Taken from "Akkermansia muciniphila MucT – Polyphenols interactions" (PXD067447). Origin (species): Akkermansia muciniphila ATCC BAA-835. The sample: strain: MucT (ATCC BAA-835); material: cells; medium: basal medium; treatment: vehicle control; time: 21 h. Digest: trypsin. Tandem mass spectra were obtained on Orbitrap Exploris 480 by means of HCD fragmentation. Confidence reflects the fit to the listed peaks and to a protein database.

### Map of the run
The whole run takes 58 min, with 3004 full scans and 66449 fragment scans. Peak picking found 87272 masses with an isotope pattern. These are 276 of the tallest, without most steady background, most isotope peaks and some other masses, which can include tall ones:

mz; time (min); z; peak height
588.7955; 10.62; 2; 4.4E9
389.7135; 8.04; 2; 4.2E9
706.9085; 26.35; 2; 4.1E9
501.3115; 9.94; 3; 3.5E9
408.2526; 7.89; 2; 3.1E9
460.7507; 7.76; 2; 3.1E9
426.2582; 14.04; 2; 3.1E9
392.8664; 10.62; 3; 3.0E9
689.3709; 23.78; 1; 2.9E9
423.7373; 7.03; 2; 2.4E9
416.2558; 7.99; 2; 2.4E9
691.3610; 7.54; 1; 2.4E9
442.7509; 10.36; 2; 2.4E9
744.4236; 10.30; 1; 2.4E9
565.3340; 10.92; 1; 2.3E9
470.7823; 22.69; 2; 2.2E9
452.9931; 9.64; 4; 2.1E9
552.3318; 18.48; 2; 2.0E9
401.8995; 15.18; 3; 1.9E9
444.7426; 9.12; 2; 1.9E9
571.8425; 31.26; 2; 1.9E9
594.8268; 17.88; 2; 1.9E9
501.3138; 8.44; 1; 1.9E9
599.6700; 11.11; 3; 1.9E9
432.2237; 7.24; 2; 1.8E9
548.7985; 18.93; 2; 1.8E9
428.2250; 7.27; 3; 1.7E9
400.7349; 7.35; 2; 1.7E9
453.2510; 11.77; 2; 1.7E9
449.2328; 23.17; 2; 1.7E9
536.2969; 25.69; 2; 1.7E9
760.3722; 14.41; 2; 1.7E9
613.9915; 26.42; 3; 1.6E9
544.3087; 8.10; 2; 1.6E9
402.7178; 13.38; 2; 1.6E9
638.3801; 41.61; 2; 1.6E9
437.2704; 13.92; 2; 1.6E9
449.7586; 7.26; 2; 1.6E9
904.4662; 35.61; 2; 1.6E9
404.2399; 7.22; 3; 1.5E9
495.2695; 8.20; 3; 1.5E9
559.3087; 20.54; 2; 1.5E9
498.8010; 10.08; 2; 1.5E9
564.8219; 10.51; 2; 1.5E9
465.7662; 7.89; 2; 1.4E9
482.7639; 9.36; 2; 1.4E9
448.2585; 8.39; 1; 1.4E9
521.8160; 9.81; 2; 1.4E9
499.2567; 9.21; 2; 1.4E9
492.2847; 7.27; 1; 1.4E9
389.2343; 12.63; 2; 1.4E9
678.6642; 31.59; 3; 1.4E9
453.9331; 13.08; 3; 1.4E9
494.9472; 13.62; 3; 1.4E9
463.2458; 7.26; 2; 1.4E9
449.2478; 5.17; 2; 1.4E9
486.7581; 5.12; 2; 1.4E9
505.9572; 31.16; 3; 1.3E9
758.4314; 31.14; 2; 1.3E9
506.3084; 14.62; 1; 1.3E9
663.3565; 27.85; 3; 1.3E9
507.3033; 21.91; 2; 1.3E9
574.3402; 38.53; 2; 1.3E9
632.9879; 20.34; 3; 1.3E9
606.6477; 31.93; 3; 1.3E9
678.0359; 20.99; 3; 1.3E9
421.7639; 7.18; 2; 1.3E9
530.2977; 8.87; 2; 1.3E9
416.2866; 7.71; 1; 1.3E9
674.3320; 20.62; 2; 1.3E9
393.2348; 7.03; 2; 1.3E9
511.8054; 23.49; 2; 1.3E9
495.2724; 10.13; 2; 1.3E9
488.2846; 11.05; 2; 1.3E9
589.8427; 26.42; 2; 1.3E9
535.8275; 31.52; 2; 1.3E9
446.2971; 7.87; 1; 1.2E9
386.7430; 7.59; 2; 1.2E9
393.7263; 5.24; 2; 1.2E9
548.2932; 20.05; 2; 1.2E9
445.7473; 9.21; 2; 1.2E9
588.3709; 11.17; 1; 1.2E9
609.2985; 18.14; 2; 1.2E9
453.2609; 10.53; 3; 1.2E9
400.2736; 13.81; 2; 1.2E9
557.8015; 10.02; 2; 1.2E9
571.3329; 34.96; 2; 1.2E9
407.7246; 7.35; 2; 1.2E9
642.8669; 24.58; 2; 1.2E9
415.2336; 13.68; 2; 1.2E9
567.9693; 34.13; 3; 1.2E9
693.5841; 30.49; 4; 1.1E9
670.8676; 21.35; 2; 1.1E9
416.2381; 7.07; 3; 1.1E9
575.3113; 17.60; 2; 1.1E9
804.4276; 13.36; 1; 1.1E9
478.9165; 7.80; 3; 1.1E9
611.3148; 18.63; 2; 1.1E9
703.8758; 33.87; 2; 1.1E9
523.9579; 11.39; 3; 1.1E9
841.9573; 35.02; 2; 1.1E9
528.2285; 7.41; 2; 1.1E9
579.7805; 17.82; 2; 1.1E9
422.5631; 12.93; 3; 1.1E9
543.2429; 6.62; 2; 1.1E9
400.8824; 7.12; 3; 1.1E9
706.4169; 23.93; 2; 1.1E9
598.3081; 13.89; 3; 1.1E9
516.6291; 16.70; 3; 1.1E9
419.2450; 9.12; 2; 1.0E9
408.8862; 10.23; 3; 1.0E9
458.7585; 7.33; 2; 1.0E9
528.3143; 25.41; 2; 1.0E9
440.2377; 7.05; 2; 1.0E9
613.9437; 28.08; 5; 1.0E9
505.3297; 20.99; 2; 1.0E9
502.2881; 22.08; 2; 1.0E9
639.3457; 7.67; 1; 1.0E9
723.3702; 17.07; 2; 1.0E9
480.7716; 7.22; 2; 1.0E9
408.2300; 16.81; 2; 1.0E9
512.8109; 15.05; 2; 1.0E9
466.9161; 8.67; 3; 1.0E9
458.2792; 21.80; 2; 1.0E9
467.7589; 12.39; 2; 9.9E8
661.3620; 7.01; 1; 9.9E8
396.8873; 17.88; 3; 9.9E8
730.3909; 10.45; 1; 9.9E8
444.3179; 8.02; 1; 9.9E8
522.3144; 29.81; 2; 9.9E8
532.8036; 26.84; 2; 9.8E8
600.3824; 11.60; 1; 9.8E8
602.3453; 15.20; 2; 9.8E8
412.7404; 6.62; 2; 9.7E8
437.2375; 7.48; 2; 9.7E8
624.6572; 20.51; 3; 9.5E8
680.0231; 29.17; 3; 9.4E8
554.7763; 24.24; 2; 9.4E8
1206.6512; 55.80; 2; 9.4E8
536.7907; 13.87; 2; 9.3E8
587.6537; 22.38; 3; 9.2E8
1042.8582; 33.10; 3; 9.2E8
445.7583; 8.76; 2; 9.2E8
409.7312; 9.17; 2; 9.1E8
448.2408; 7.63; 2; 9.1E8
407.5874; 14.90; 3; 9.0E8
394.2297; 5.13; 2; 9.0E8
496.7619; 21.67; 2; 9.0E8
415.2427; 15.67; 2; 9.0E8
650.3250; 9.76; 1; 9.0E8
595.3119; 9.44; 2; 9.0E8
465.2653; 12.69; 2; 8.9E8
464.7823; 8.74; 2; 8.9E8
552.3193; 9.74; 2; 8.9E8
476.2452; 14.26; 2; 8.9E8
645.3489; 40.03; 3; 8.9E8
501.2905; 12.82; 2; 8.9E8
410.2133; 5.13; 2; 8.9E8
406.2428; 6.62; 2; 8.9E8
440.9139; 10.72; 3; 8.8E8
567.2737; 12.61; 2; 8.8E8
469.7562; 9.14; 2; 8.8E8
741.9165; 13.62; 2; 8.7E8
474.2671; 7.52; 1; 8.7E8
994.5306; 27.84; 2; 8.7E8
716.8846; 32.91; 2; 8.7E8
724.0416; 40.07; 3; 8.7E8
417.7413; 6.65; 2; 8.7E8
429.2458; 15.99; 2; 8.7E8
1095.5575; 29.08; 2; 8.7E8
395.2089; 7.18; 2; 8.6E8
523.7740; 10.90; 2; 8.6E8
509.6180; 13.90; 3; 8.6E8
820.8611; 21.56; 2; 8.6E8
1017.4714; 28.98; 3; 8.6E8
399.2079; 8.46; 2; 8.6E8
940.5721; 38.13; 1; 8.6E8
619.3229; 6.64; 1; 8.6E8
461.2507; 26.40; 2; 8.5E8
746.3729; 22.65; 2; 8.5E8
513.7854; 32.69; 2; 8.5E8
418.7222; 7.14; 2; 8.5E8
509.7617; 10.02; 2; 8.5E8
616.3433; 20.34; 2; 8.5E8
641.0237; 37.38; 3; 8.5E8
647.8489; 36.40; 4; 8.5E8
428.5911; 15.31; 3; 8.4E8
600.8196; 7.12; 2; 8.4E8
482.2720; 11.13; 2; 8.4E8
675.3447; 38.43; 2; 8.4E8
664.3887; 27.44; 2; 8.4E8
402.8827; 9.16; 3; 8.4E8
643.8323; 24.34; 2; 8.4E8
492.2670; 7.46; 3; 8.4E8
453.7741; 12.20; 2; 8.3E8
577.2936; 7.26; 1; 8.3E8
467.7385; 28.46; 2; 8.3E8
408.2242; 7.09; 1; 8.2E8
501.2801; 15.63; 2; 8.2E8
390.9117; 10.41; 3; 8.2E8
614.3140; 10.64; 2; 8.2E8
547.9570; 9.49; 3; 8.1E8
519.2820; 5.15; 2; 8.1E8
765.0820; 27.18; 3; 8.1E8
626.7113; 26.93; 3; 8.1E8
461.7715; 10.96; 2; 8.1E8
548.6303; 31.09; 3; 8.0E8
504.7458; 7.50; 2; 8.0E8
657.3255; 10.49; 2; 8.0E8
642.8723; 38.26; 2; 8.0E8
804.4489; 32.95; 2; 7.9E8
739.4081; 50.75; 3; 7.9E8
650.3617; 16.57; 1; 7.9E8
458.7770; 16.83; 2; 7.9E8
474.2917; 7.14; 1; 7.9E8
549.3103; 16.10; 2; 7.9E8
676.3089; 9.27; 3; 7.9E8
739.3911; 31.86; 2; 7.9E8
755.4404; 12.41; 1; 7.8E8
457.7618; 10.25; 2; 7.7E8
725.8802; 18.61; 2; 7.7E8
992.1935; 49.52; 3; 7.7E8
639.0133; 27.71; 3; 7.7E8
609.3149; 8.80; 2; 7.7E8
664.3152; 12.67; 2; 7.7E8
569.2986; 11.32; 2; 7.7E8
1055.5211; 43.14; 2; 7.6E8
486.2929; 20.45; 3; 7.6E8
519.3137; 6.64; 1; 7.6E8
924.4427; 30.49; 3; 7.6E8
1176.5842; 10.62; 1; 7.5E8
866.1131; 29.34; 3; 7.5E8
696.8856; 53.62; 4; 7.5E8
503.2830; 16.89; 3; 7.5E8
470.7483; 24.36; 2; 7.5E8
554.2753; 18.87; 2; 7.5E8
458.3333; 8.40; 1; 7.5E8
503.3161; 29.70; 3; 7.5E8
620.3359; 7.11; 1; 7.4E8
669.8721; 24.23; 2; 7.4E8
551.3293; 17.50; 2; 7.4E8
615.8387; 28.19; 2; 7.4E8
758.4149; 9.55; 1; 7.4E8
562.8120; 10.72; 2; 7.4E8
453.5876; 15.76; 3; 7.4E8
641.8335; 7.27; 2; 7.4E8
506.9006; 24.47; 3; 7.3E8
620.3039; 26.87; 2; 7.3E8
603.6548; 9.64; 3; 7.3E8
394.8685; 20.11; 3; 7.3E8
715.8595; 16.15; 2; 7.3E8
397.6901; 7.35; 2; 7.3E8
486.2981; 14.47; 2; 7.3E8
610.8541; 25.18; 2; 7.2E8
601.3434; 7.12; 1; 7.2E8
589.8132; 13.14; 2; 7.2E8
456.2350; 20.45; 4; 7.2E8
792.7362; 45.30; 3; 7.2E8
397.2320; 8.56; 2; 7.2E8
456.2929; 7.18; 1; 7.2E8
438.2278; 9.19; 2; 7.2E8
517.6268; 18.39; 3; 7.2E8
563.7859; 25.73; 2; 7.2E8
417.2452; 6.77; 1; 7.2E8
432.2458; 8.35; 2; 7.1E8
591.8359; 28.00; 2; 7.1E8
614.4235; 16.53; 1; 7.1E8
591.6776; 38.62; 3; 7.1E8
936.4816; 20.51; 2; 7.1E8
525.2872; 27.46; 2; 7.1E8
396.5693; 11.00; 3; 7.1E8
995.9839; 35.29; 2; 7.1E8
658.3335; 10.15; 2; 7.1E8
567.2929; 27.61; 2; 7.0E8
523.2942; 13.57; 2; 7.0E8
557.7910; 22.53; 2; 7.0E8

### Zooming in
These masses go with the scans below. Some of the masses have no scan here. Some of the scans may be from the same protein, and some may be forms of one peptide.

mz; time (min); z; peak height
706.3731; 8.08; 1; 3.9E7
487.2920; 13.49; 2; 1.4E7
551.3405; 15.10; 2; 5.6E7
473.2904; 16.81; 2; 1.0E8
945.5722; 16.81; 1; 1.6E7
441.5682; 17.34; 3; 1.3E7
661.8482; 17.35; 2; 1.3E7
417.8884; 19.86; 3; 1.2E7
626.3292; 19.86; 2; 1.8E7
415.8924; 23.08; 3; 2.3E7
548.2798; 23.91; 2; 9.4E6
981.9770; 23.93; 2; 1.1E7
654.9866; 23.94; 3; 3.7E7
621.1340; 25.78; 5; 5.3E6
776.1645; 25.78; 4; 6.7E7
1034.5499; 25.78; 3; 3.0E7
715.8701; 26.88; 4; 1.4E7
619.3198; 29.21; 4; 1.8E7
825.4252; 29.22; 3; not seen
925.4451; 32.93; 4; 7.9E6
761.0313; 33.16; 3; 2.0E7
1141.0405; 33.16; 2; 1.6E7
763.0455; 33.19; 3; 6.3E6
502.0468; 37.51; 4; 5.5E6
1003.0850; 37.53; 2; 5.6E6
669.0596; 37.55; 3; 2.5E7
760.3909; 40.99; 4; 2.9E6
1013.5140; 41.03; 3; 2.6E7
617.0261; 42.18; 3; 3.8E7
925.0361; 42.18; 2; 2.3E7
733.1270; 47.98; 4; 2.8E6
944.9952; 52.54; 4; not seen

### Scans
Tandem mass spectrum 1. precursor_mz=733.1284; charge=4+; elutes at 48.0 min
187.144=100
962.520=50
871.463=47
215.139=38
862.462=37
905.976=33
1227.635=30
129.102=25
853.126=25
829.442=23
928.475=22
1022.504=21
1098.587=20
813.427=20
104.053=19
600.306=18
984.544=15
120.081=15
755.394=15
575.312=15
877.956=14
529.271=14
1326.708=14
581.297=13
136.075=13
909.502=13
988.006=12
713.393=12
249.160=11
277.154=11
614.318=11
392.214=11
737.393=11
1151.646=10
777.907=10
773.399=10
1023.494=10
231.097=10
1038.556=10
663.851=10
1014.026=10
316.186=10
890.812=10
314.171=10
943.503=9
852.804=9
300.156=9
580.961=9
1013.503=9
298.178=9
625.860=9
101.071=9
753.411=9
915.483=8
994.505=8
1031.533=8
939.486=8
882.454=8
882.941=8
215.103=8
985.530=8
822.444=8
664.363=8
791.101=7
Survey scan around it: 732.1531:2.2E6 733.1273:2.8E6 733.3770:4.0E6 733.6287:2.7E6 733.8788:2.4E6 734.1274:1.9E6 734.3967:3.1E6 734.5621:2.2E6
Interpretation: TITIADTGIGMTEADLVENLGTIAHSGTK
Probability: 99%
Also possible: none close
Protein: Chaperone protein HtpG (htpG, B2UP42)
Peak labels:
ion	m/z
Imm-M	104.053
y1-H2O	129.102
a2	187.144
b2	215.139
internal TE	231.097
b3-H2O	298.178
internal IAD	300.156
b3	316.186
y4	392.214
y5	529.271
y6	600.306
y12++	614.318
y13++	663.851
y7	713.393
b8-H2O	755.394
b8	773.399
y15++	777.907
y16++	813.427
y9	871.463
y17++	877.956
y18++	928.475
b10	943.503
y10	984.544
y20-H2O++	1013.503
y20++	1022.504
y11	1098.587
y12	1227.635
y13	1326.708

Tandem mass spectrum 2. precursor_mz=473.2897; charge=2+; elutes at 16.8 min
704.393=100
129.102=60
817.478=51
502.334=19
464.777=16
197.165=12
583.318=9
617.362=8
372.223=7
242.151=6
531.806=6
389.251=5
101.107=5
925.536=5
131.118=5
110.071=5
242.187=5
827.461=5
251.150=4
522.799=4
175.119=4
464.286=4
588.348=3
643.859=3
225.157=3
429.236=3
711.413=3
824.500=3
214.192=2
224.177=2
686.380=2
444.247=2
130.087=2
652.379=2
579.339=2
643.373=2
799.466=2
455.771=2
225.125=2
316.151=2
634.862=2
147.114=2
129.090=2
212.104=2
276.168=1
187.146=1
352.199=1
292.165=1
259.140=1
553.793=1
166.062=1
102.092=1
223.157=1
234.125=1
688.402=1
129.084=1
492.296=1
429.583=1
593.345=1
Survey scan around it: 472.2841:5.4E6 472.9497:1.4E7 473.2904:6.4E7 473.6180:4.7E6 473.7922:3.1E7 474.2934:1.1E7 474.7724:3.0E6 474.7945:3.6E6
Interpretation: KISDIITR
Probability: 99%
Also possible: none close
Protein: Chaperone protein HtpG (htpG, B2UP42)
Peak labels:
ion	m/z
a1	101.107
y1	175.119
a2	214.192
b2-H2O	224.177
b2-NH3	225.157
b2	242.187
y2-NH3	259.140
y2	276.168
internal ISD	316.151
y3-NH3	372.223
y3	389.251
internal ISDI	429.236
b4	444.247
parent-H2O++	464.286
parent-NH3++	464.777
y4	502.334
y5	617.362
y6-H2O	686.380
y6	704.393
y7-H2O	799.466
y7	817.478
Probably mixed in: LQLHTIKPNPGAK, charge 3, m/z 472.95; its peaks: y1 147.114, b2 242.151, b4 492.296, y6 583.318, b5 593.345, y7 711.413, y8 824.500

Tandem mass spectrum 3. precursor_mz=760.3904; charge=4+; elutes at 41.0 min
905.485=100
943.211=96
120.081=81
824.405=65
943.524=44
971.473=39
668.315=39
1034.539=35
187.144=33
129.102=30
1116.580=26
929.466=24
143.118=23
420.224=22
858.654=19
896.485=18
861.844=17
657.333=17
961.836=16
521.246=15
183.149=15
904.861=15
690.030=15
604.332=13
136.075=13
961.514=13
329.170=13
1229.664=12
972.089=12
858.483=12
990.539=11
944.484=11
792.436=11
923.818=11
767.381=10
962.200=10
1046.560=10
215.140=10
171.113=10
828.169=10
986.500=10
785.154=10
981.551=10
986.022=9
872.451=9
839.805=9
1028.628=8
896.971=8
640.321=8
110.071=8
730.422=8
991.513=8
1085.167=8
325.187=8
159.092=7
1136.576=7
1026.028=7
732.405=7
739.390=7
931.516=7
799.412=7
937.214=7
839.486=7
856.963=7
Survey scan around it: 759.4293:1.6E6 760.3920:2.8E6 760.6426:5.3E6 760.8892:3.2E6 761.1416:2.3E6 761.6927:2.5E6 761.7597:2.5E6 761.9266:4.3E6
Interpretation: RYSNFVGFPLNFNGEHINTVQAIWSK
Probability: 45%
Also possible: RYSNFVGFPINFNGEHINTVQAIWSK, 45%
Protein: Chaperone protein HtpG (htpG, B2UP42)
Peak labels under the best match:
ion	m/z
Imm-H	110.071
Imm-F	120.081
y1-H2O	129.102
Imm-Y	136.075
Imm-W	159.092
internal PLN	325.187
y3	420.224
b4	521.246
a5	640.321
b5	668.315
y18+++	690.030
y6	732.405
a6	739.390
b6	767.381
b7	824.405
y15++	872.451
y16++	929.466
b8	971.473
y18-NH3++	1026.028
y18++	1034.539
y9	1046.560
y20++	1136.576

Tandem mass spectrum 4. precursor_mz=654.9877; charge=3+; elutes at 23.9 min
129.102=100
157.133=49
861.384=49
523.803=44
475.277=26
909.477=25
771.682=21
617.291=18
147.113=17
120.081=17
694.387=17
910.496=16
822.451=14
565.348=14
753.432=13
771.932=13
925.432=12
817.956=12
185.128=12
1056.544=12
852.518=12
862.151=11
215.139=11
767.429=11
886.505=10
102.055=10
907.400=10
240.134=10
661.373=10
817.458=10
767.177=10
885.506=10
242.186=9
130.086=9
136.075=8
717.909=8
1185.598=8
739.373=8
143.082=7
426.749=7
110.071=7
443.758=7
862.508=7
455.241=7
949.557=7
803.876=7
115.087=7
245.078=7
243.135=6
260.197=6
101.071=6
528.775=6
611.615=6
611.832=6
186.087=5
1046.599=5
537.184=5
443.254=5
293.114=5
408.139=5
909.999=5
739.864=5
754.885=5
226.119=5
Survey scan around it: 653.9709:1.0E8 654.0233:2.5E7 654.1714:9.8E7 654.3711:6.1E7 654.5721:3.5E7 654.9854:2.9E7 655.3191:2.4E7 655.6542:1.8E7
Interpretation: LKDEYEEFSQEYRVK
Probability: 99%
Also possible: none close
Protein: Chaperone protein HtpG (htpG, B2UP42)
Peak labels:
ion	m/z
Imm-Q	101.071
Imm-E	102.055
Imm-F	120.081
y1-H2O	129.102
y1-NH3	130.086
Imm-Y	136.075
y1	147.113
b2	242.186
internal DEY	408.139
y7++	455.241
y8++	528.775
internal DEYE	537.184
y4	565.348
y14+++	617.291
y5	694.387
y12++	803.876
y6	822.451
y13++	861.384
b7	907.400
y7	909.477
y14++	925.432
y8	1056.544
y9	1185.598

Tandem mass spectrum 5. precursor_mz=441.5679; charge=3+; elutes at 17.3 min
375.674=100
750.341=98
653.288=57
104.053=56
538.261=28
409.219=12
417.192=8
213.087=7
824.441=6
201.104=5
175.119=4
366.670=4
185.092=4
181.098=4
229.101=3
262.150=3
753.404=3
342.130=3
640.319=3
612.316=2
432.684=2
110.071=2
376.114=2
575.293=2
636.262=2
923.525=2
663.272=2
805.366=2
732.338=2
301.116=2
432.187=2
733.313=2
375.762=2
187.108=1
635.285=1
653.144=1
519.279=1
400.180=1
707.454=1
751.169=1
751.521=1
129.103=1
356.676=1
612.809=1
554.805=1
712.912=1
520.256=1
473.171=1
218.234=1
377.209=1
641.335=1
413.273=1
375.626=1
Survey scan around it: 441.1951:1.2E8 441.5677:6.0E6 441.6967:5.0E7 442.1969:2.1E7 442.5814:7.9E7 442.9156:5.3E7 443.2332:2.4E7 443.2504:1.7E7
Interpretation: VDANVALYC[+71.0371]KR
Probability: 40%
Also possible: none close
Protein: Chaperone protein HtpG (htpG, B2UP42), if the peptide is right
Peak labels:
ion	m/z
y1	175.119
a2	187.108
y5++	377.209
b4	400.180
y8++	519.279
y9++	554.805
y10++	612.316
y4	640.319
y5	753.404
y6	824.441
y7	923.525

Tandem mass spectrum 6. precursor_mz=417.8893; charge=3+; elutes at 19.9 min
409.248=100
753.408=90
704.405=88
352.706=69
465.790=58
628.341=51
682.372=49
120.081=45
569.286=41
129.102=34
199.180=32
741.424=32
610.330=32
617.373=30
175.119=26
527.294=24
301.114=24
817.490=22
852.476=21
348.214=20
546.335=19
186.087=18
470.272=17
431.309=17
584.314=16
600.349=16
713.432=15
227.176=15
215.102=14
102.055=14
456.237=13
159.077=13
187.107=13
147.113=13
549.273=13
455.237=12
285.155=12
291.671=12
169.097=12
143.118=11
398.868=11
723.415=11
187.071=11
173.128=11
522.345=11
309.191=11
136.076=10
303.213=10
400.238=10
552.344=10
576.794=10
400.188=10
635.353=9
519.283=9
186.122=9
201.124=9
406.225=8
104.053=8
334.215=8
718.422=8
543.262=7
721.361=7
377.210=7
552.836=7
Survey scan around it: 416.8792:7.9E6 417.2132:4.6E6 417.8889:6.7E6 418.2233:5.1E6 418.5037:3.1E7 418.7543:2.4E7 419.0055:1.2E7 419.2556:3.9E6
Interpretation: VDANVALYCKR
Probability: 99%
Also possible: none close
Protein: Chaperone protein HtpG (htpG, B2UP42)
Peak labels:
ion	m/z
Imm-Y	136.076
y1	175.119
a2	187.107
b2	215.102
internal ANV	285.155
internal DAN	301.114
y2	303.213
y6++	377.210
b4	400.188
y3	406.225
y9++	519.283
y4	569.286
y10++	576.794
y5	682.372
y6	753.408
y7	852.476
Probably mixed in: VRVDGTLLLSADKKR, charge 4, m/z 418.50; its peaks: y3 431.309, b4 470.272, b5 527.294, y4 546.335, y5 617.373, b6 628.341, y6 704.405, b7 741.424, y7 817.490

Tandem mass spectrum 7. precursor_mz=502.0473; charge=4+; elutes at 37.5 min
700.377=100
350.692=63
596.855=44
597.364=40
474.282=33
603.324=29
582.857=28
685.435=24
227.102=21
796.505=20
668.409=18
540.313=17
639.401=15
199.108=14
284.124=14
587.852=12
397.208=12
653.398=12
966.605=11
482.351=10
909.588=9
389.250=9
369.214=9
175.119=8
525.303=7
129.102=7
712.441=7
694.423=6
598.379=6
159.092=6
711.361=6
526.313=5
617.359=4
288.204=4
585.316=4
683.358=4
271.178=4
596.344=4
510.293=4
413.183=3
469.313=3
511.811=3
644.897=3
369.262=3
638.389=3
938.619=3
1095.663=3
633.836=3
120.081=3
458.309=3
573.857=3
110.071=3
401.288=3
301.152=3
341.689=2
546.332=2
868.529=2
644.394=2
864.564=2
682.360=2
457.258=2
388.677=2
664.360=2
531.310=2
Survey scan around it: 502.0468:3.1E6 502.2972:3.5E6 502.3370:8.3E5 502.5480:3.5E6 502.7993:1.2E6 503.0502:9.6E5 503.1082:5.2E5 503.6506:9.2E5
Interpretation: RVLIDAKPEGLLPEWLR
Probability: 99%
Also possible: none close
Protein: Chaperone protein HtpG (htpG, B2UP42)
Peak labels:
ion	m/z
b2-NH3++	120.081
Imm-W	159.092
y1	175.119
internal PE-CO	199.108
internal PE	227.102
y2-NH3	271.178
internal PEG	284.124
y2	288.204
y5-H2O++	341.689
y5++	350.692
b3	369.262
internal PEGL	397.208
internal PEW	413.183
y3-NH3	457.258
y3	474.282
internal PEGLL	510.293
b10-H2O++	531.310
b10++	540.313
y4-H2O	585.316
b11-H2O++	587.852
b11++	596.855
y4	603.324
b12-H2O++	644.394
b12-H2O++ M+1	644.897
b12++	653.398
b6	668.409
y5-H2O	682.360
y5	700.377
b7	796.505

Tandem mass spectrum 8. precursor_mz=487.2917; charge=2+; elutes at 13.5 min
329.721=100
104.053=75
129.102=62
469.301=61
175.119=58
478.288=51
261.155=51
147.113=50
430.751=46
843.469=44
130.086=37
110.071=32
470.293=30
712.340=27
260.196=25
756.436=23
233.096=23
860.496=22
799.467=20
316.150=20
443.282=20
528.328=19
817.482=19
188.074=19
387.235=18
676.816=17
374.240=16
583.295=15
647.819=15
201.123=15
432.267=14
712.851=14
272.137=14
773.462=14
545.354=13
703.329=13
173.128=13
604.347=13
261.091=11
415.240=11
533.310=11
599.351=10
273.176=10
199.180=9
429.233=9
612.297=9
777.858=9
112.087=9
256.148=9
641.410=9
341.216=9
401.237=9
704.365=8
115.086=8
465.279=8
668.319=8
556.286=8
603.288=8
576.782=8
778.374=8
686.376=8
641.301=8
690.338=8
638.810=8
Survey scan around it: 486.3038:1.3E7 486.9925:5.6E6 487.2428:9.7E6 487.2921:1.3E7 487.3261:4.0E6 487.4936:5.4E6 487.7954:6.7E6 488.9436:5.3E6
Interpretation: ISDIITRR
Probability: 99%
Also possible: none close
Protein: Chaperone protein HtpG (htpG, B2UP42)
Peak labels:
ion	m/z
Imm-R-NH3	112.087
a2	173.128
y1	175.119
b2	201.123
y4++	273.176
b3	316.150
y5++	329.721
y6++	387.235
a4	401.237
y3-NH3	415.240
b4	429.233
y7++	430.751
y3	432.267
parent-H2O++	478.288
y4-NH3	528.328
y4	545.354
y5-NH3	641.410
y6-NH3	756.436
y6	773.462
b7	799.467
y7-NH3	843.469
y7	860.496

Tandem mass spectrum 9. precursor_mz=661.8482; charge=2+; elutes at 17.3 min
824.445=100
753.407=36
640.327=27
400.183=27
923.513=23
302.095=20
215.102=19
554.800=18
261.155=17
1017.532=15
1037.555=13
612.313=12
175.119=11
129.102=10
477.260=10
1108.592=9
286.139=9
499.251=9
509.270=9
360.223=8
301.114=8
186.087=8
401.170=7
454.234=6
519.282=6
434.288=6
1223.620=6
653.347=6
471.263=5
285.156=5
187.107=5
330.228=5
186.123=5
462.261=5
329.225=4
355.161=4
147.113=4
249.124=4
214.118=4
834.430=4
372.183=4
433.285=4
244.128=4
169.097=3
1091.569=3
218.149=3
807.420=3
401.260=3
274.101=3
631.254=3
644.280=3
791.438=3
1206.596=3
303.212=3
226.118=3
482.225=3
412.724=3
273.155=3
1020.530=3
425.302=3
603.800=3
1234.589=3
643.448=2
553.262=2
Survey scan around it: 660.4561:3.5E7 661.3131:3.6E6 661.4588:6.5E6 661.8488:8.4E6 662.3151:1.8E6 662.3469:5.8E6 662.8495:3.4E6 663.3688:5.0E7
Relative to scan 6, this peptide measures about 71.04 Da heavier. Shared peaks include that scan's b2, b4, y1 and y2. Moved by the same mass, divided by the ion's charge: scan 6's y3 to 477.260, y4 to 640.327, y5 to 753.407, y6 to 824.445, y6++ to 412.724.
Interpretation: VDANVALYC[+71.0371]KR
Probability: 90%
Also possible: none close
Protein: Chaperone protein HtpG (htpG, B2UP42)
Peak labels:
ion	m/z
y1	175.119
internal AN	186.087
internal NV-CO	186.123
a2	187.107
internal NV	214.118
b2	215.102
internal ANV	285.156
b3	286.139
internal DAN	301.114
y2	303.212
b4	400.183
y6++	412.724
y7++	462.261
y3	477.260
b5-NH3	482.225
b5	499.251
y8++	519.282
b6-NH3	553.262
y9++	554.800
y10-NH3++	603.800
y10++	612.313
y4	640.327
y5	753.407
y6-NH3	807.420
y6	824.445
y7	923.513
y8-NH3	1020.530
y8	1037.555
y9-NH3	1091.569
y9	1108.592
y10-NH3	1206.596
y10	1223.620

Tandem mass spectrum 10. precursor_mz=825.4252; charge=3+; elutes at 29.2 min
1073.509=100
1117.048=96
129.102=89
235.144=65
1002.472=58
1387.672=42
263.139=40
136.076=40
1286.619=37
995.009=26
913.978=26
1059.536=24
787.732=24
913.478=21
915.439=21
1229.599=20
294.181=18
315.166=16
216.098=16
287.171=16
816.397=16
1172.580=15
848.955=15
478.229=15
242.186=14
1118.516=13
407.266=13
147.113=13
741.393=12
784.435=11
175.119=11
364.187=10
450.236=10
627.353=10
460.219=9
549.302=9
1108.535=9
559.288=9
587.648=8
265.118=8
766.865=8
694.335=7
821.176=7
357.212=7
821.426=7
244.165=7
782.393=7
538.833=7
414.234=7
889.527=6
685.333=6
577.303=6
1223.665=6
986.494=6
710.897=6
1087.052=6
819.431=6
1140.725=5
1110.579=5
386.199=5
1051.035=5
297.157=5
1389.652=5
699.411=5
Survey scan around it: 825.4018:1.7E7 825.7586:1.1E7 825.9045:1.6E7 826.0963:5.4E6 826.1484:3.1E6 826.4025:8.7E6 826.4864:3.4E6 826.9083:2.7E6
Against scan 4, this peptide measures about 511.31 Da heavier. The peaks in common include that scan's b2. Moved by the same mass, divided by the ion's charge: that scan's y7++ to 710.897 (y11++ here), y8++ to 784.435 (y12++ here), y12++ to 1059.536 (y16++ here), y13++ to 1117.048 (y17++ here), y14+++ to 787.732 (y18+++ here).
Interpretation: LKDEYEEFSQEYRVKELLR
Probability: 99%
Also possible: none close
Protein: Chaperone protein HtpG (htpG, B2UP42)
Peak labels:
ion	m/z
Imm-Y	136.076
y1	175.119
b2	242.186
b3	357.212
y8++	538.833
y11++	710.897
y12++	784.435
y18+++	787.732
y13++	848.955
y14++	913.478
y14++ M+1	913.978
y15-NH3++	986.494
y15++	995.009
y16++	1059.536
y17-NH3++	1108.535
y17++	1117.048
y18-NH3++	1172.580

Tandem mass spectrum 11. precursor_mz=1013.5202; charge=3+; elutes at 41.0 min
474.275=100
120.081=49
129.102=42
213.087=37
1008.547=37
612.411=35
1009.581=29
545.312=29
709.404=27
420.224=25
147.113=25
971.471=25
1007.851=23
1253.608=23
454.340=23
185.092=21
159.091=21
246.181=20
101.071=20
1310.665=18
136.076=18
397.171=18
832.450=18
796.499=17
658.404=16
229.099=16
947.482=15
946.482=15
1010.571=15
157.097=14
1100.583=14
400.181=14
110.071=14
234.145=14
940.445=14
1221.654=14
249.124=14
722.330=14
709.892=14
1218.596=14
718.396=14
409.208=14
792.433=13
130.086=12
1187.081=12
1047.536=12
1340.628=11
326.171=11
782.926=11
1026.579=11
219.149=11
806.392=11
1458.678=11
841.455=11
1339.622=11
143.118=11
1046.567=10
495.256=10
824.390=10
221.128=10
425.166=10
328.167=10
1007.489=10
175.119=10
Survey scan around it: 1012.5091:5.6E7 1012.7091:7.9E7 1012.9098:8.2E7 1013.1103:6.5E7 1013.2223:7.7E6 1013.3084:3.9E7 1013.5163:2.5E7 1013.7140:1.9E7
Interpretation: RYSNFVGFPLNFNGEHINTVQAIWSK
Probability: 45%
Also possible: RYSNFVGFPINFNGEHINTVQAIWSK, 45%
Protein: Chaperone protein HtpG (htpG, B2UP42)
Peak labels under the best match:
ion	m/z
Imm-Q	101.071
Imm-H	110.071
Imm-F	120.081
y1-H2O	129.102
y1-NH3	130.086
Imm-Y	136.076
y1	147.113
Imm-W	159.091
y2	234.145
y3	420.224
b7-H2O	806.392
b16++	940.445
b8	971.471
y9	1046.567
b22++	1253.608

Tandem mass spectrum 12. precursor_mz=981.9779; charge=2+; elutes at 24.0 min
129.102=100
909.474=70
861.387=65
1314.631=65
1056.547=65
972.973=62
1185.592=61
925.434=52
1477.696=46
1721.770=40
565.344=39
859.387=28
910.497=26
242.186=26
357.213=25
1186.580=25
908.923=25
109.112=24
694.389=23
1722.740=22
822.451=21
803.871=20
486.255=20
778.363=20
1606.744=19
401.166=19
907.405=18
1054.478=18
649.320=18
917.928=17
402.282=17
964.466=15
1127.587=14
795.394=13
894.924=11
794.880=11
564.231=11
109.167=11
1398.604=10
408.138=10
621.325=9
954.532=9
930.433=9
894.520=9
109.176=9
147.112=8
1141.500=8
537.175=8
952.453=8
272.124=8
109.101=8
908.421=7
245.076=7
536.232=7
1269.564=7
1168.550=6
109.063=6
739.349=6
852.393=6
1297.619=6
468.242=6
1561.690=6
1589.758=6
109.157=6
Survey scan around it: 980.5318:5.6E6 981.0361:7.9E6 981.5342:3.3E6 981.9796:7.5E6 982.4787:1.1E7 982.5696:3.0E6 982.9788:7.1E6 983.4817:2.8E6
The same neutral mass as scan 4, at another charge and at about the same time. Shared peaks include scan 4's y5, y6, y7, y8, y9, y12++, y13++ and y14++.
Interpretation: LKDEYEEFSQEYRVK
Probability: 99%
Also possible: none close
Protein: Chaperone protein HtpG (htpG, B2UP42)
Peak labels:
ion	m/z
y1-H2O	129.102
y1	147.112
b2	242.186
internal DE	245.076
b3	357.213
y3	402.282
internal DEY	408.138
b4-H2O	468.242
b4	486.255
internal KDEY	536.232
y4	565.344
a5	621.325
b5	649.320
y5	694.389
y11++	739.349
b6	778.363
y12++	803.871
y6	822.451
b13++	859.387
y13++	861.387
b7	907.405
b14++	908.923
y7	909.474
y14++	925.434
parent-H2O++	972.973
b8	1054.478
y8	1056.547
b9	1141.500
y9-NH3	1168.550
y9	1185.592
b10	1269.564
y10-NH3	1297.619
y10	1314.631
b11	1398.604
y11	1477.696
y12	1606.744
y13	1721.770

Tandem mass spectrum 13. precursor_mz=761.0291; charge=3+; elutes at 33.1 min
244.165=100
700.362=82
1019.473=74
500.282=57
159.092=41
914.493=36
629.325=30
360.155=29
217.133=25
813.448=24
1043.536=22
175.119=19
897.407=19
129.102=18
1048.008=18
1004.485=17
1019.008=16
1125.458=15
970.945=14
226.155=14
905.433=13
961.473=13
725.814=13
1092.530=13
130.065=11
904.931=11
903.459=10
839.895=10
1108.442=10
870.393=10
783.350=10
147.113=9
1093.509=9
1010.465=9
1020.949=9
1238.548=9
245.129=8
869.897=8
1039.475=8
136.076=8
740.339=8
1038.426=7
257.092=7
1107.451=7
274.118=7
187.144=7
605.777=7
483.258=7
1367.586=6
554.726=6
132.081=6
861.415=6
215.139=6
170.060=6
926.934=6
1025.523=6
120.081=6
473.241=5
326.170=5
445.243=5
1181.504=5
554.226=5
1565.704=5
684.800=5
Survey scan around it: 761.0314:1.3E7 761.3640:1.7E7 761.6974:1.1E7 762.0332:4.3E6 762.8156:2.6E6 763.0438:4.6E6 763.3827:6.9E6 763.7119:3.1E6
Interpretation: WSSDGREGYSIETLAEPLDR
Probability: 99%
Also possible: none close
Protein: Chaperone protein HtpG (htpG, B2UP42)
Peak labels:
ion	m/z
Imm-Y	136.076
Imm-W	159.092
y1	175.119
internal TL-CO	187.144
internal TL	215.139
b2	274.118
internal PLD	326.170
y4-NH3	483.258
y4	500.282
b10-H2O++	554.226
b10-NH3++	554.726
y5	629.325
y6	700.362
b13-H2O++	725.814
y7	813.448
y16++	903.459
y8	914.493
y18++	1004.485
y9-H2O	1025.523
b9	1038.426
y9	1043.536
y19++	1048.008
b10-H2O	1107.451
b10-NH3	1108.442
b10	1125.458
b11	1238.548
b12	1367.586

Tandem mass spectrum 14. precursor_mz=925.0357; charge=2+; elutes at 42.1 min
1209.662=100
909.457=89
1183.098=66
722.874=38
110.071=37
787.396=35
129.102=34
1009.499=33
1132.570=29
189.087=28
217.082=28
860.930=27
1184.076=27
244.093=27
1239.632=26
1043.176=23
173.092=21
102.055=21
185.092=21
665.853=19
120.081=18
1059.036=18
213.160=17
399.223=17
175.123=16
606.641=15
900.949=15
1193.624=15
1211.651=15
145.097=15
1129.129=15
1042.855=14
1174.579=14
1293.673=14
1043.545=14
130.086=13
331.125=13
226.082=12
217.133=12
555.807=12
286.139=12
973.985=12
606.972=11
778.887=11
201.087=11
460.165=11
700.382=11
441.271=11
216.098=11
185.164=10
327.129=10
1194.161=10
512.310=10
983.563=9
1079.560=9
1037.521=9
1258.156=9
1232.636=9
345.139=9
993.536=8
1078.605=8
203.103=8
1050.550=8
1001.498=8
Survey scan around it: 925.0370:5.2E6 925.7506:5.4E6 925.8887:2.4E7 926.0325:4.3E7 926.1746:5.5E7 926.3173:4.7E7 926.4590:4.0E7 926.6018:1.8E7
Against scan 7, the neutral mass is about 156.10 Da lighter. The peaks in common include that scan's y5. Shifted by that mass: that scan's b3 to 213.160 (b2 here), b6 to 512.310 (b5 here).
Interpretation: VLIDAKPEGLLPEWLR
Probability: 90%
Also possible: none close
Protein: Chaperone protein HtpG (htpG, B2UP42)
Peak labels:
ion	m/z
Imm-E	102.055
a2	185.164
b2	213.160
b4	441.271
b5	512.310
y5	700.382
y8	983.563
y10	1209.662

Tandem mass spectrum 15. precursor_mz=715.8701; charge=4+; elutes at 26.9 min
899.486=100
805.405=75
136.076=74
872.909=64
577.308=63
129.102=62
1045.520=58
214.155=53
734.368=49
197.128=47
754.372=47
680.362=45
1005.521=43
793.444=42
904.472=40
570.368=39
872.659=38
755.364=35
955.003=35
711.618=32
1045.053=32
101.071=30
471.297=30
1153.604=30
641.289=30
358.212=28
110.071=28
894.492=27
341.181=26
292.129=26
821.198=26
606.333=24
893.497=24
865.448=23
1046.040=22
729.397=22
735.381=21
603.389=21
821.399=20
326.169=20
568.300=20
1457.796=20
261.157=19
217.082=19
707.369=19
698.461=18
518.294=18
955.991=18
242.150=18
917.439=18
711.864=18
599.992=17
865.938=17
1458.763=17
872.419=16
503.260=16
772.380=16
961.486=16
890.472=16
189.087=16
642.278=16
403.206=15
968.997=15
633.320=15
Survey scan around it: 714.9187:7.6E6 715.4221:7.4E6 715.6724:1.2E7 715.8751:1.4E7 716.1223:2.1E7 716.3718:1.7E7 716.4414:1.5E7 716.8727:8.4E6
Interpretation: QLTDSNIYQPDKPLEITVATDKENK
Probability: 99%
Also possible: none close
Protein: Chaperone protein HtpG (htpG, B2UP42)
Peak labels:
ion	m/z
a1	101.071
y1-H2O	129.102
Imm-Y	136.076
internal TD-CO	189.087
a2	214.155
internal TD	217.082
b2	242.150
y2	261.157
internal YQ	292.129
b3-NH3	326.169
internal PDK	341.181
y7++	403.206
y9++	503.260
y4	518.294
y16+++	599.992
y5	633.320
b6-H2O	641.289
b6-NH3	642.278
internal PDKPLE	680.362
parent-NH3++++	711.618
parent-NH3++++ M+1	711.864
y13++	729.397
y6	734.368
b7-H2O	754.372
b7-NH3	755.364
b7	772.380
y14++	793.444
y7	805.405
y16-H2O++	890.472
y16++	899.486
y8	904.472
b8-H2O	917.439
y17-NH3++	955.003
y9	1005.521
y18++	1045.053
y13	1457.796

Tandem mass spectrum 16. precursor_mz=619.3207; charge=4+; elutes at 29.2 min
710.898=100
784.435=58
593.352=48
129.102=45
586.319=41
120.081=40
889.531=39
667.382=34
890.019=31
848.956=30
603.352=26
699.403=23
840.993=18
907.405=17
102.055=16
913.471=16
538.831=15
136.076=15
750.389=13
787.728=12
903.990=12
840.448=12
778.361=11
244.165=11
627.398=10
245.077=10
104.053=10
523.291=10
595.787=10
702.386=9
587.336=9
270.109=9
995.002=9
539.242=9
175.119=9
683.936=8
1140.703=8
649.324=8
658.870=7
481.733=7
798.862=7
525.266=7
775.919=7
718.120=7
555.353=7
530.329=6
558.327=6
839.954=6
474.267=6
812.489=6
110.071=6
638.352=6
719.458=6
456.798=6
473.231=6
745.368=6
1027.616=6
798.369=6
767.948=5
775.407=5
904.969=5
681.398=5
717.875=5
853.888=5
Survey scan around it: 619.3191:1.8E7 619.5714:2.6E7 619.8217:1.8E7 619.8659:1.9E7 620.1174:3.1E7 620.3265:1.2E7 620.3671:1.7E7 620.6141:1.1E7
The same neutral mass as scan 10, in a different charge state and at about the same time. The peaks in common include scan 10's y1, y8++, y11++, y12++, y13++, y14++, y15++ and y18+++.
Interpretation: LKDEYEEFSQEYRVKELLR
Probability: 99%
Also possible: none close
Protein: Chaperone protein HtpG (htpG, B2UP42)
Peak labels:
ion	m/z
Imm-E	102.055
Imm-F	120.081
Imm-Y	136.076
y1	175.119
internal DE	245.077
y11+++	474.267
y12+++	523.291
y4	530.329
y8++	538.831
y9++	603.352
b5	649.324
y10-NH3++	658.870
y10++	667.382
y11-NH3++	702.386
y11++	710.898
y12-NH3++	775.919
b6	778.361
y12++	784.435
y18+++	787.728
y13-H2O++	839.954
y13-NH3++	840.448
y13++	848.956
y14-NH3++	904.969
b7	907.405
y14++	913.471
y15++	995.002
Probably mixed in: KEGTGILPGDAALIIDTKKPTLPK, charge 4, m/z 619.87; its peaks: y2 244.165, y5 555.353, b6 586.319, b7 699.403, y9 1027.616, y10 1140.703

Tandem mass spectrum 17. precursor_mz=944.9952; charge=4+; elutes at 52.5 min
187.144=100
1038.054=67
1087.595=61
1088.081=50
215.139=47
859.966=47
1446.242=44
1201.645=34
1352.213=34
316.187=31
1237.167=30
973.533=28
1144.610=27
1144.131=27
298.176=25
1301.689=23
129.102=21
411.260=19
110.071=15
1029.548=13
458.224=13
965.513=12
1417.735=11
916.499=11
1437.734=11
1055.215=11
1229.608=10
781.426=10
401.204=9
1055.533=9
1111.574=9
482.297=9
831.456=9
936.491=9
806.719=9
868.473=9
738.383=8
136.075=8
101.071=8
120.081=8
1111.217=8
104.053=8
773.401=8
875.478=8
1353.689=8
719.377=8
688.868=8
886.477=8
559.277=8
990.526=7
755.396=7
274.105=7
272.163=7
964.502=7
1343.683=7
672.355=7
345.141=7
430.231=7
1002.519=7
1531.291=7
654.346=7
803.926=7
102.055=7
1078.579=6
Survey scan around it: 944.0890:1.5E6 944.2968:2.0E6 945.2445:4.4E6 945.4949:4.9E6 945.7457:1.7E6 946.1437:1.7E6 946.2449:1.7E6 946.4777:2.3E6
Relative to scan 1, the neutral mass is about 847.47 Da heavier. Recurring here: that scan's b2, b3 and b8. Moved by the same mass, divided by the ion's charge: that scan's y12++ to 1038.054 (y19++ here), y13++ to 1087.595 (y20++ here), y15++ to 1201.645 (y22++ here), y16++ to 1237.167 (y23++ here), y17++ to 1301.689 (y24++ here).
Interpretation: TITIADTGIGMTEADLVENLGTIAHSGTKKFMEALK
Probability: 99%
Also possible: none close
Protein: Chaperone protein HtpG (htpG, B2UP42)
Peak labels:
ion	m/z
Imm-E	102.055
Imm-M	104.053
Imm-H	110.071
Imm-F	120.081
y1-H2O	129.102
a2	187.144
b2	215.139
internal TGI	272.163
internal DTG	274.105
b3-H2O	298.176
b3	316.187
internal ADTG	345.141
internal TIAD	401.204
b4-H2O	411.260
b5-H2O	482.297
y12++	688.868
y6	738.383
b8-H2O	755.396
b8	773.401
y15++	831.456
y16++	859.966
b9-H2O	868.473
b9	886.477
y17++	916.499
y27+++	964.502
y18++	973.533
y19-NH3++	1029.548
y19++	1038.054
y9-NH3	1078.579
y20++	1087.595
y21++	1144.131
y22++	1201.645
y23++	1237.167
y24++	1301.689
y25-NH3++	1343.683
y25++	1352.213
y26++	1417.735
y27-NH3++	1437.734
y27++	1446.242
y29++	1531.291

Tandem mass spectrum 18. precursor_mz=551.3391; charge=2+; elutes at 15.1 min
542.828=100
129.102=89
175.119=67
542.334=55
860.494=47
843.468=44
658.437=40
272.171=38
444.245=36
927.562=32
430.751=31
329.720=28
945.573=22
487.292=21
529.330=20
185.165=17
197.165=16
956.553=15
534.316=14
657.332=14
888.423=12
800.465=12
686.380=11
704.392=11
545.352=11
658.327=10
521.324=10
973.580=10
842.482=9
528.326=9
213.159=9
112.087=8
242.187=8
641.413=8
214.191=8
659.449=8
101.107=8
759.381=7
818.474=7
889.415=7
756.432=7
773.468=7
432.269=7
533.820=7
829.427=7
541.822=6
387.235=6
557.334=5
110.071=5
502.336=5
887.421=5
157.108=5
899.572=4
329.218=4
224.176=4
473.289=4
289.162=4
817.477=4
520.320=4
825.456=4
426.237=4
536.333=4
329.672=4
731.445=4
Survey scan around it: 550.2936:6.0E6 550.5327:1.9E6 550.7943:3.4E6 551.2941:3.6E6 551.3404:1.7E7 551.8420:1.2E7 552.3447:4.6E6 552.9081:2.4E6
Relative to scan 8, the neutral mass is about 128.09 Da heavier. The peaks in common include scan 8's y1, y3, y4, y5++, y6, y6++, y7 and y7++. Moved by the same mass: scan 8's b2 to 329.218 (b3 here), b3 to 444.245 (b4 here), b4 to 557.334 (b5 here), b7 to 927.562 (b8 here).
Interpretation: KISDIITRR
Probability: 99%
Also possible: none close
Protein: Chaperone protein HtpG (htpG, B2UP42)
Peak labels:
ion	m/z
a1	101.107
Imm-R-NH3	112.087
y1-H2O	157.108
y1	175.119
a2	214.191
b2-H2O	224.176
b2	242.187
b3	329.218
y5++	329.720
y6++	387.235
b4-H2O	426.237
y7++	430.751
y3	432.269
b4	444.245
y8++	487.292
y4-NH3	528.326
parent-H2O++	542.334
parent-NH3++	542.828
y4	545.352
b5	557.334
y5-NH3	641.413
y5	658.437
y6-NH3	756.432
y6	773.468
y7-H2O	842.482
y7-NH3	843.468
y7	860.494
a8	899.572
b8	927.562
y8-NH3	956.553
y8	973.580

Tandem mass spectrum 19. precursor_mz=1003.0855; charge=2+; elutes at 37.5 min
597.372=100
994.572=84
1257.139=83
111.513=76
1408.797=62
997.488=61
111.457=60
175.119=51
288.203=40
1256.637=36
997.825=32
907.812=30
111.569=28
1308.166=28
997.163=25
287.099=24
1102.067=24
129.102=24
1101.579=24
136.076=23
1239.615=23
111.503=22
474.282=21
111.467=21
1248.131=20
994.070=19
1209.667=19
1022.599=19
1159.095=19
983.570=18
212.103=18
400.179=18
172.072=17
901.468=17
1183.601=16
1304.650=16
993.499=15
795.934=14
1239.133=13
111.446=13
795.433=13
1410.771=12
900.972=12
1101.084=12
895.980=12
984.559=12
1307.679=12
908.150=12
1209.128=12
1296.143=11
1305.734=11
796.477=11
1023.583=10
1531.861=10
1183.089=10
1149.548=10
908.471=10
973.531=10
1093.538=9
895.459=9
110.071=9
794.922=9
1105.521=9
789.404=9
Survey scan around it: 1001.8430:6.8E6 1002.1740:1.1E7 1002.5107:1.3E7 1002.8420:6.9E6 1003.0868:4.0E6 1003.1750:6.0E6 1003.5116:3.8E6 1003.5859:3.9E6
Same neutral mass as scan 7, at another charge and at about the same time. The peaks in common include scan 7's y1, y2 and y3.
Interpretation: RVLIDAKPEGLLPEWLR
Probability: 90%
Also possible: none close
Protein: Chaperone protein HtpG (htpG, B2UP42)
Peak labels:
ion	m/z
y1	175.119
y2	288.203
y3	474.282
b5	597.372
y8	983.570
parent-H2O++	994.070
parent-NH3++	994.572
b9	1022.599
y10	1209.667
y12	1408.797

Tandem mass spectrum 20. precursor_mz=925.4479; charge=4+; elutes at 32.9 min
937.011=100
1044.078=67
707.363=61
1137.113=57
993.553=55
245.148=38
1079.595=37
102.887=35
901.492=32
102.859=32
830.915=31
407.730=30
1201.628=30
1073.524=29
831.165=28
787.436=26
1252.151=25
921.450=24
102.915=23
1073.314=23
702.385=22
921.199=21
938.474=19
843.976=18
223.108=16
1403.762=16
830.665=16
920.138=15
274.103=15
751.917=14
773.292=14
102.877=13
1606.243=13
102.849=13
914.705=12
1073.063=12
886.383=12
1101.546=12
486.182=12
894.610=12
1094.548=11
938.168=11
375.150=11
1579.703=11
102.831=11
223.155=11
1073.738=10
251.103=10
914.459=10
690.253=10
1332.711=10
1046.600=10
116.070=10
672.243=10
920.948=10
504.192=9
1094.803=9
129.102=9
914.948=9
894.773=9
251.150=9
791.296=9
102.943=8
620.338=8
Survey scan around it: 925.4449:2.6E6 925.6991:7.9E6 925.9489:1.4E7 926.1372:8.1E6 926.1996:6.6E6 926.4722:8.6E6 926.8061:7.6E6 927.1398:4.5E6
Interpretation: SYEPEAASLRWSSDGREGYSIETLAEPLDRGTR
Probability: 60%
Also possible: none close
Protein: Chaperone protein HtpG (htpG, B2UP42), if the peptide is right
Peak labels:
ion	m/z
a2	223.108
y4++	245.148
b2	251.103
y7++	407.730
y19+++	707.363
y30++++	830.665
y30++++ M+1	830.915
y30++++ M+2	831.165
parent-H2O++++	920.948
parent-NH3++++	921.199
parent-NH3++++ M+1	921.450
b14	1579.703

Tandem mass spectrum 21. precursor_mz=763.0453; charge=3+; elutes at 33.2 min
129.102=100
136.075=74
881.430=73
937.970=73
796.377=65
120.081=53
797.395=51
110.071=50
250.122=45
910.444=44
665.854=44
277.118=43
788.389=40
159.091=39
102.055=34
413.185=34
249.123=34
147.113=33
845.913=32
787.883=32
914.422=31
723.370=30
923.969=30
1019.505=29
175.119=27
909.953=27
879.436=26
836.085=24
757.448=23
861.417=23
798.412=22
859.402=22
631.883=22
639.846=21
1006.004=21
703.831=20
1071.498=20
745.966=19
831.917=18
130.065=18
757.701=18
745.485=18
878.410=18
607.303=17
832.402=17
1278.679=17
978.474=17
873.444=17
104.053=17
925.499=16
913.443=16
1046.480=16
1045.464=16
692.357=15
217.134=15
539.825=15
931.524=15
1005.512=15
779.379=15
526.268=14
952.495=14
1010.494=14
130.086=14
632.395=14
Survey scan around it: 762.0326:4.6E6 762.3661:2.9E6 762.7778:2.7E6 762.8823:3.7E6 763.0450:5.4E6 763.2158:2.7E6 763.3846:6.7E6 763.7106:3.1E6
Interpretation: RNPEMFGFGRVDANVALYCK
Probability: 90%
Also possible: none close
Protein: Chaperone protein HtpG (htpG, B2UP42)
Peak labels:
ion	m/z
Imm-E	102.055
Imm-M	104.053
Imm-F	120.081
y1-H2O	129.102
y1-NH3	130.086
Imm-Y	136.075
y1	147.113
b4++	249.123
y2	250.122
y3	413.185
y4	526.268
b12++	703.831
b14++	796.377
b15++	845.913
b16++	881.430
b17++	937.970
y9-H2O	978.474
b18-H2O++	1010.494
b18++	1019.505

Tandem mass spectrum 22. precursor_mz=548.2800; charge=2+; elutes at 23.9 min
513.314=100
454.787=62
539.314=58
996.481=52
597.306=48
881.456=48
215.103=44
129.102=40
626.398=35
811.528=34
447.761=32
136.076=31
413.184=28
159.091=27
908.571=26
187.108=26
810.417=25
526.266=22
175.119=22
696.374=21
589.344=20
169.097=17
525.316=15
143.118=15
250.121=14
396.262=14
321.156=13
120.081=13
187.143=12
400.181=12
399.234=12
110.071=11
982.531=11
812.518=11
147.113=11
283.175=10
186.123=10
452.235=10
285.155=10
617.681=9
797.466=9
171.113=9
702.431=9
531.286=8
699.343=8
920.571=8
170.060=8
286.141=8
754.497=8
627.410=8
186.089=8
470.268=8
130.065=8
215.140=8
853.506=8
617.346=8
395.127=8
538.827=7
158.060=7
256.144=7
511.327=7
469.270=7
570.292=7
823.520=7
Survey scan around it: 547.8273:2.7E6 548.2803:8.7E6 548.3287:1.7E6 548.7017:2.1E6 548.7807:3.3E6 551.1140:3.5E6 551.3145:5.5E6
Against scan 6, this peptide measures about 156.10 Da lighter. Shared peaks include scan 6's b2 and b4. Moved by the same mass: that scan's y2 to 147.113 (y1 here), y3 to 250.121 (y2 here), y4 to 413.184 (y3 here), y5 to 526.266 (y4 here), y6 to 597.306 (y5 here).
Interpretation: VDANVALYCK
Probability: 99%
Also possible: none close
Protein: Chaperone protein HtpG (htpG, B2UP42)
Peak labels:
ion	m/z
y1-H2O	129.102
Imm-Y	136.076
y1	147.113
a2	187.108
b2	215.103
y2	250.121
internal ANV	285.155
b3	286.141
b4	400.181
y3	413.184
y4	526.266
b6	570.292
y5	597.306
y6	696.374
y7	810.417
y8	881.456
y9	996.481
Probably mixed in: WPGKIPAGIR, charge 2, m/z 547.83; its peaks: y1 175.119, y5 513.314, y6 626.398, y7 754.497, y9 908.571

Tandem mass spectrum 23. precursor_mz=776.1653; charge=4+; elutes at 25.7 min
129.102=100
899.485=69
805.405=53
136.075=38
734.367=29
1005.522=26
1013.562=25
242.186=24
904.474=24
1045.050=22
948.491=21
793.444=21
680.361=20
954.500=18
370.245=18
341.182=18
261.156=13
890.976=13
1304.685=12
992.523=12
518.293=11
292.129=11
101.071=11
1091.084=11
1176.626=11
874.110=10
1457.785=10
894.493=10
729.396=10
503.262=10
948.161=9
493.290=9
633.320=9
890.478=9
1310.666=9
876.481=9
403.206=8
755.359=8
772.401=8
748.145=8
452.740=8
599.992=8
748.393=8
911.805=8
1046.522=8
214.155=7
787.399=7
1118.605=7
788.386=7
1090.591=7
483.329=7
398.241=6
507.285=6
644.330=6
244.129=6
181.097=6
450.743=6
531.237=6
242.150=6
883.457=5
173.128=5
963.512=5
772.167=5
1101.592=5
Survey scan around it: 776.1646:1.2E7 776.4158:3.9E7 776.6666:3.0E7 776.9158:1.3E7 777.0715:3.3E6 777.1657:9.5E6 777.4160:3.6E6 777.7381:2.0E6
Against scan 15, this peptide measures about 241.18 Da heavier. The peaks in common include scan 15's y9, y9++, y13, y13++, y14++, y16++, y16+++ and y18++. Moved by the same mass: that scan's b2 to 483.329 (b4 here), b7 to 1013.562 (b9 here).
Interpretation: LKQLTDSNIYQPDKPLEITVATDKENK
Probability: 99%
Also possible: none close
Protein: Chaperone protein HtpG (htpG, B2UP42)
Peak labels:
ion	m/z
Imm-Q	101.071
y1-H2O	129.102
Imm-Y	136.075
internal QL-CO	214.155
internal QL	242.150
b2	242.186
y2-NH3	244.129
y2	261.156
internal YQ	292.129
internal PDK	341.182
b3	370.245
y7++	403.206
b8++	450.743
y8++	452.740
b4	483.329
y9++	503.262
b9++	507.285
y4	518.293
y16+++	599.992
y5	633.320
b11-NH3++	644.330
internal PDKPLE	680.361
y13++	729.396
y6	734.367
y7-H2O	787.399
y7-NH3	788.386
y14++	793.444
y7	805.405
b8-NH3	883.457
y16-H2O++	890.478
y16-NH3++	890.976
y16++	899.485
y8	904.474
y17-H2O++	954.500
y17++	963.512
b17++	992.523
y9	1005.522
b9	1013.562
y18++	1045.050
b19-H2O++	1090.591
b19-NH3++	1091.084
y19++	1101.592
y10	1118.605
b10	1176.626
b11	1304.685
y13	1457.785

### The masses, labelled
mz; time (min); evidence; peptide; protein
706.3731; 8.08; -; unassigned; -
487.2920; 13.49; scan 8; ISDIITRR; htpG
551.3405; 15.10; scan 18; KISDIITRR; htpG
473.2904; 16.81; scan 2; KISDIITR; htpG
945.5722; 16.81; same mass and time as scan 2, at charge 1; KISDIITR; htpG
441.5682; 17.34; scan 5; VDANVALYC[+71.0371]KR (only a guess); htpG, if the peptide is right
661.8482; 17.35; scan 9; VDANVALYC[+71.0371]KR; htpG
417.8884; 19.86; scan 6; VDANVALYCKR; htpG
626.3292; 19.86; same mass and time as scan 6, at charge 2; VDANVALYCKR; htpG
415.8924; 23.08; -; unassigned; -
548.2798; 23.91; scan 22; VDANVALYCK; htpG
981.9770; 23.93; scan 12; LKDEYEEFSQEYRVK; htpG
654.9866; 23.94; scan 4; LKDEYEEFSQEYRVK; htpG
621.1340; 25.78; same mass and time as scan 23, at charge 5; LKQLTDSNIYQPDKPLEITVATDKENK; htpG
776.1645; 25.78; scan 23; LKQLTDSNIYQPDKPLEITVATDKENK; htpG
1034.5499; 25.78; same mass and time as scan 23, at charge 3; LKQLTDSNIYQPDKPLEITVATDKENK; htpG
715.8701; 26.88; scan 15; QLTDSNIYQPDKPLEITVATDKENK; htpG
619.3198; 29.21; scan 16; LKDEYEEFSQEYRVKELLR; htpG
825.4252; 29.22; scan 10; LKDEYEEFSQEYRVKELLR; htpG
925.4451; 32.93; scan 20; SYEPEAASLRWSSDGREGYSIETLAEPLDRGTR (uncertain); htpG, if the peptide is right
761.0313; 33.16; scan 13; WSSDGREGYSIETLAEPLDR; htpG
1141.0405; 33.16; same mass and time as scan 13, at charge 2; WSSDGREGYSIETLAEPLDR; htpG
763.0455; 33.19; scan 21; RNPEMFGFGRVDANVALYCK; htpG
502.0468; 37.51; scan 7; RVLIDAKPEGLLPEWLR; htpG
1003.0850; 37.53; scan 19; RVLIDAKPEGLLPEWLR; htpG
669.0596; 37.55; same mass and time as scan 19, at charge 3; RVLIDAKPEGLLPEWLR; htpG
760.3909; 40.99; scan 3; RYSNFVGFPLNFNGEHINTVQAIWSK (I or L uncertain); htpG
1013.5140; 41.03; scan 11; RYSNFVGFPLNFNGEHINTVQAIWSK (I or L uncertain); htpG
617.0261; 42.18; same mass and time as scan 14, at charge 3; VLIDAKPEGLLPEWLR; htpG
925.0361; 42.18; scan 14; VLIDAKPEGLLPEWLR; htpG
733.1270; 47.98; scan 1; TITIADTGIGMTEADLVENLGTIAHSGTK; htpG
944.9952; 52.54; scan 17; TITIADTGIGMTEADLVENLGTIAHSGTKKFMEALK; htpG

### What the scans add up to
- Scans 1, 2, 3, 4, 6, 7, 8, 9, 10, 11, 12, 13, 14, 15, 16, 17, 18, 19, 21, 22 and 23: 16 peptides of Chaperone protein HtpG (htpG, B2UP42). These scans cover residues 47-109, 152-171, 179-223, 270-306 and 334-342 of its 613 residues. Scans 5 and 20 may belong here too.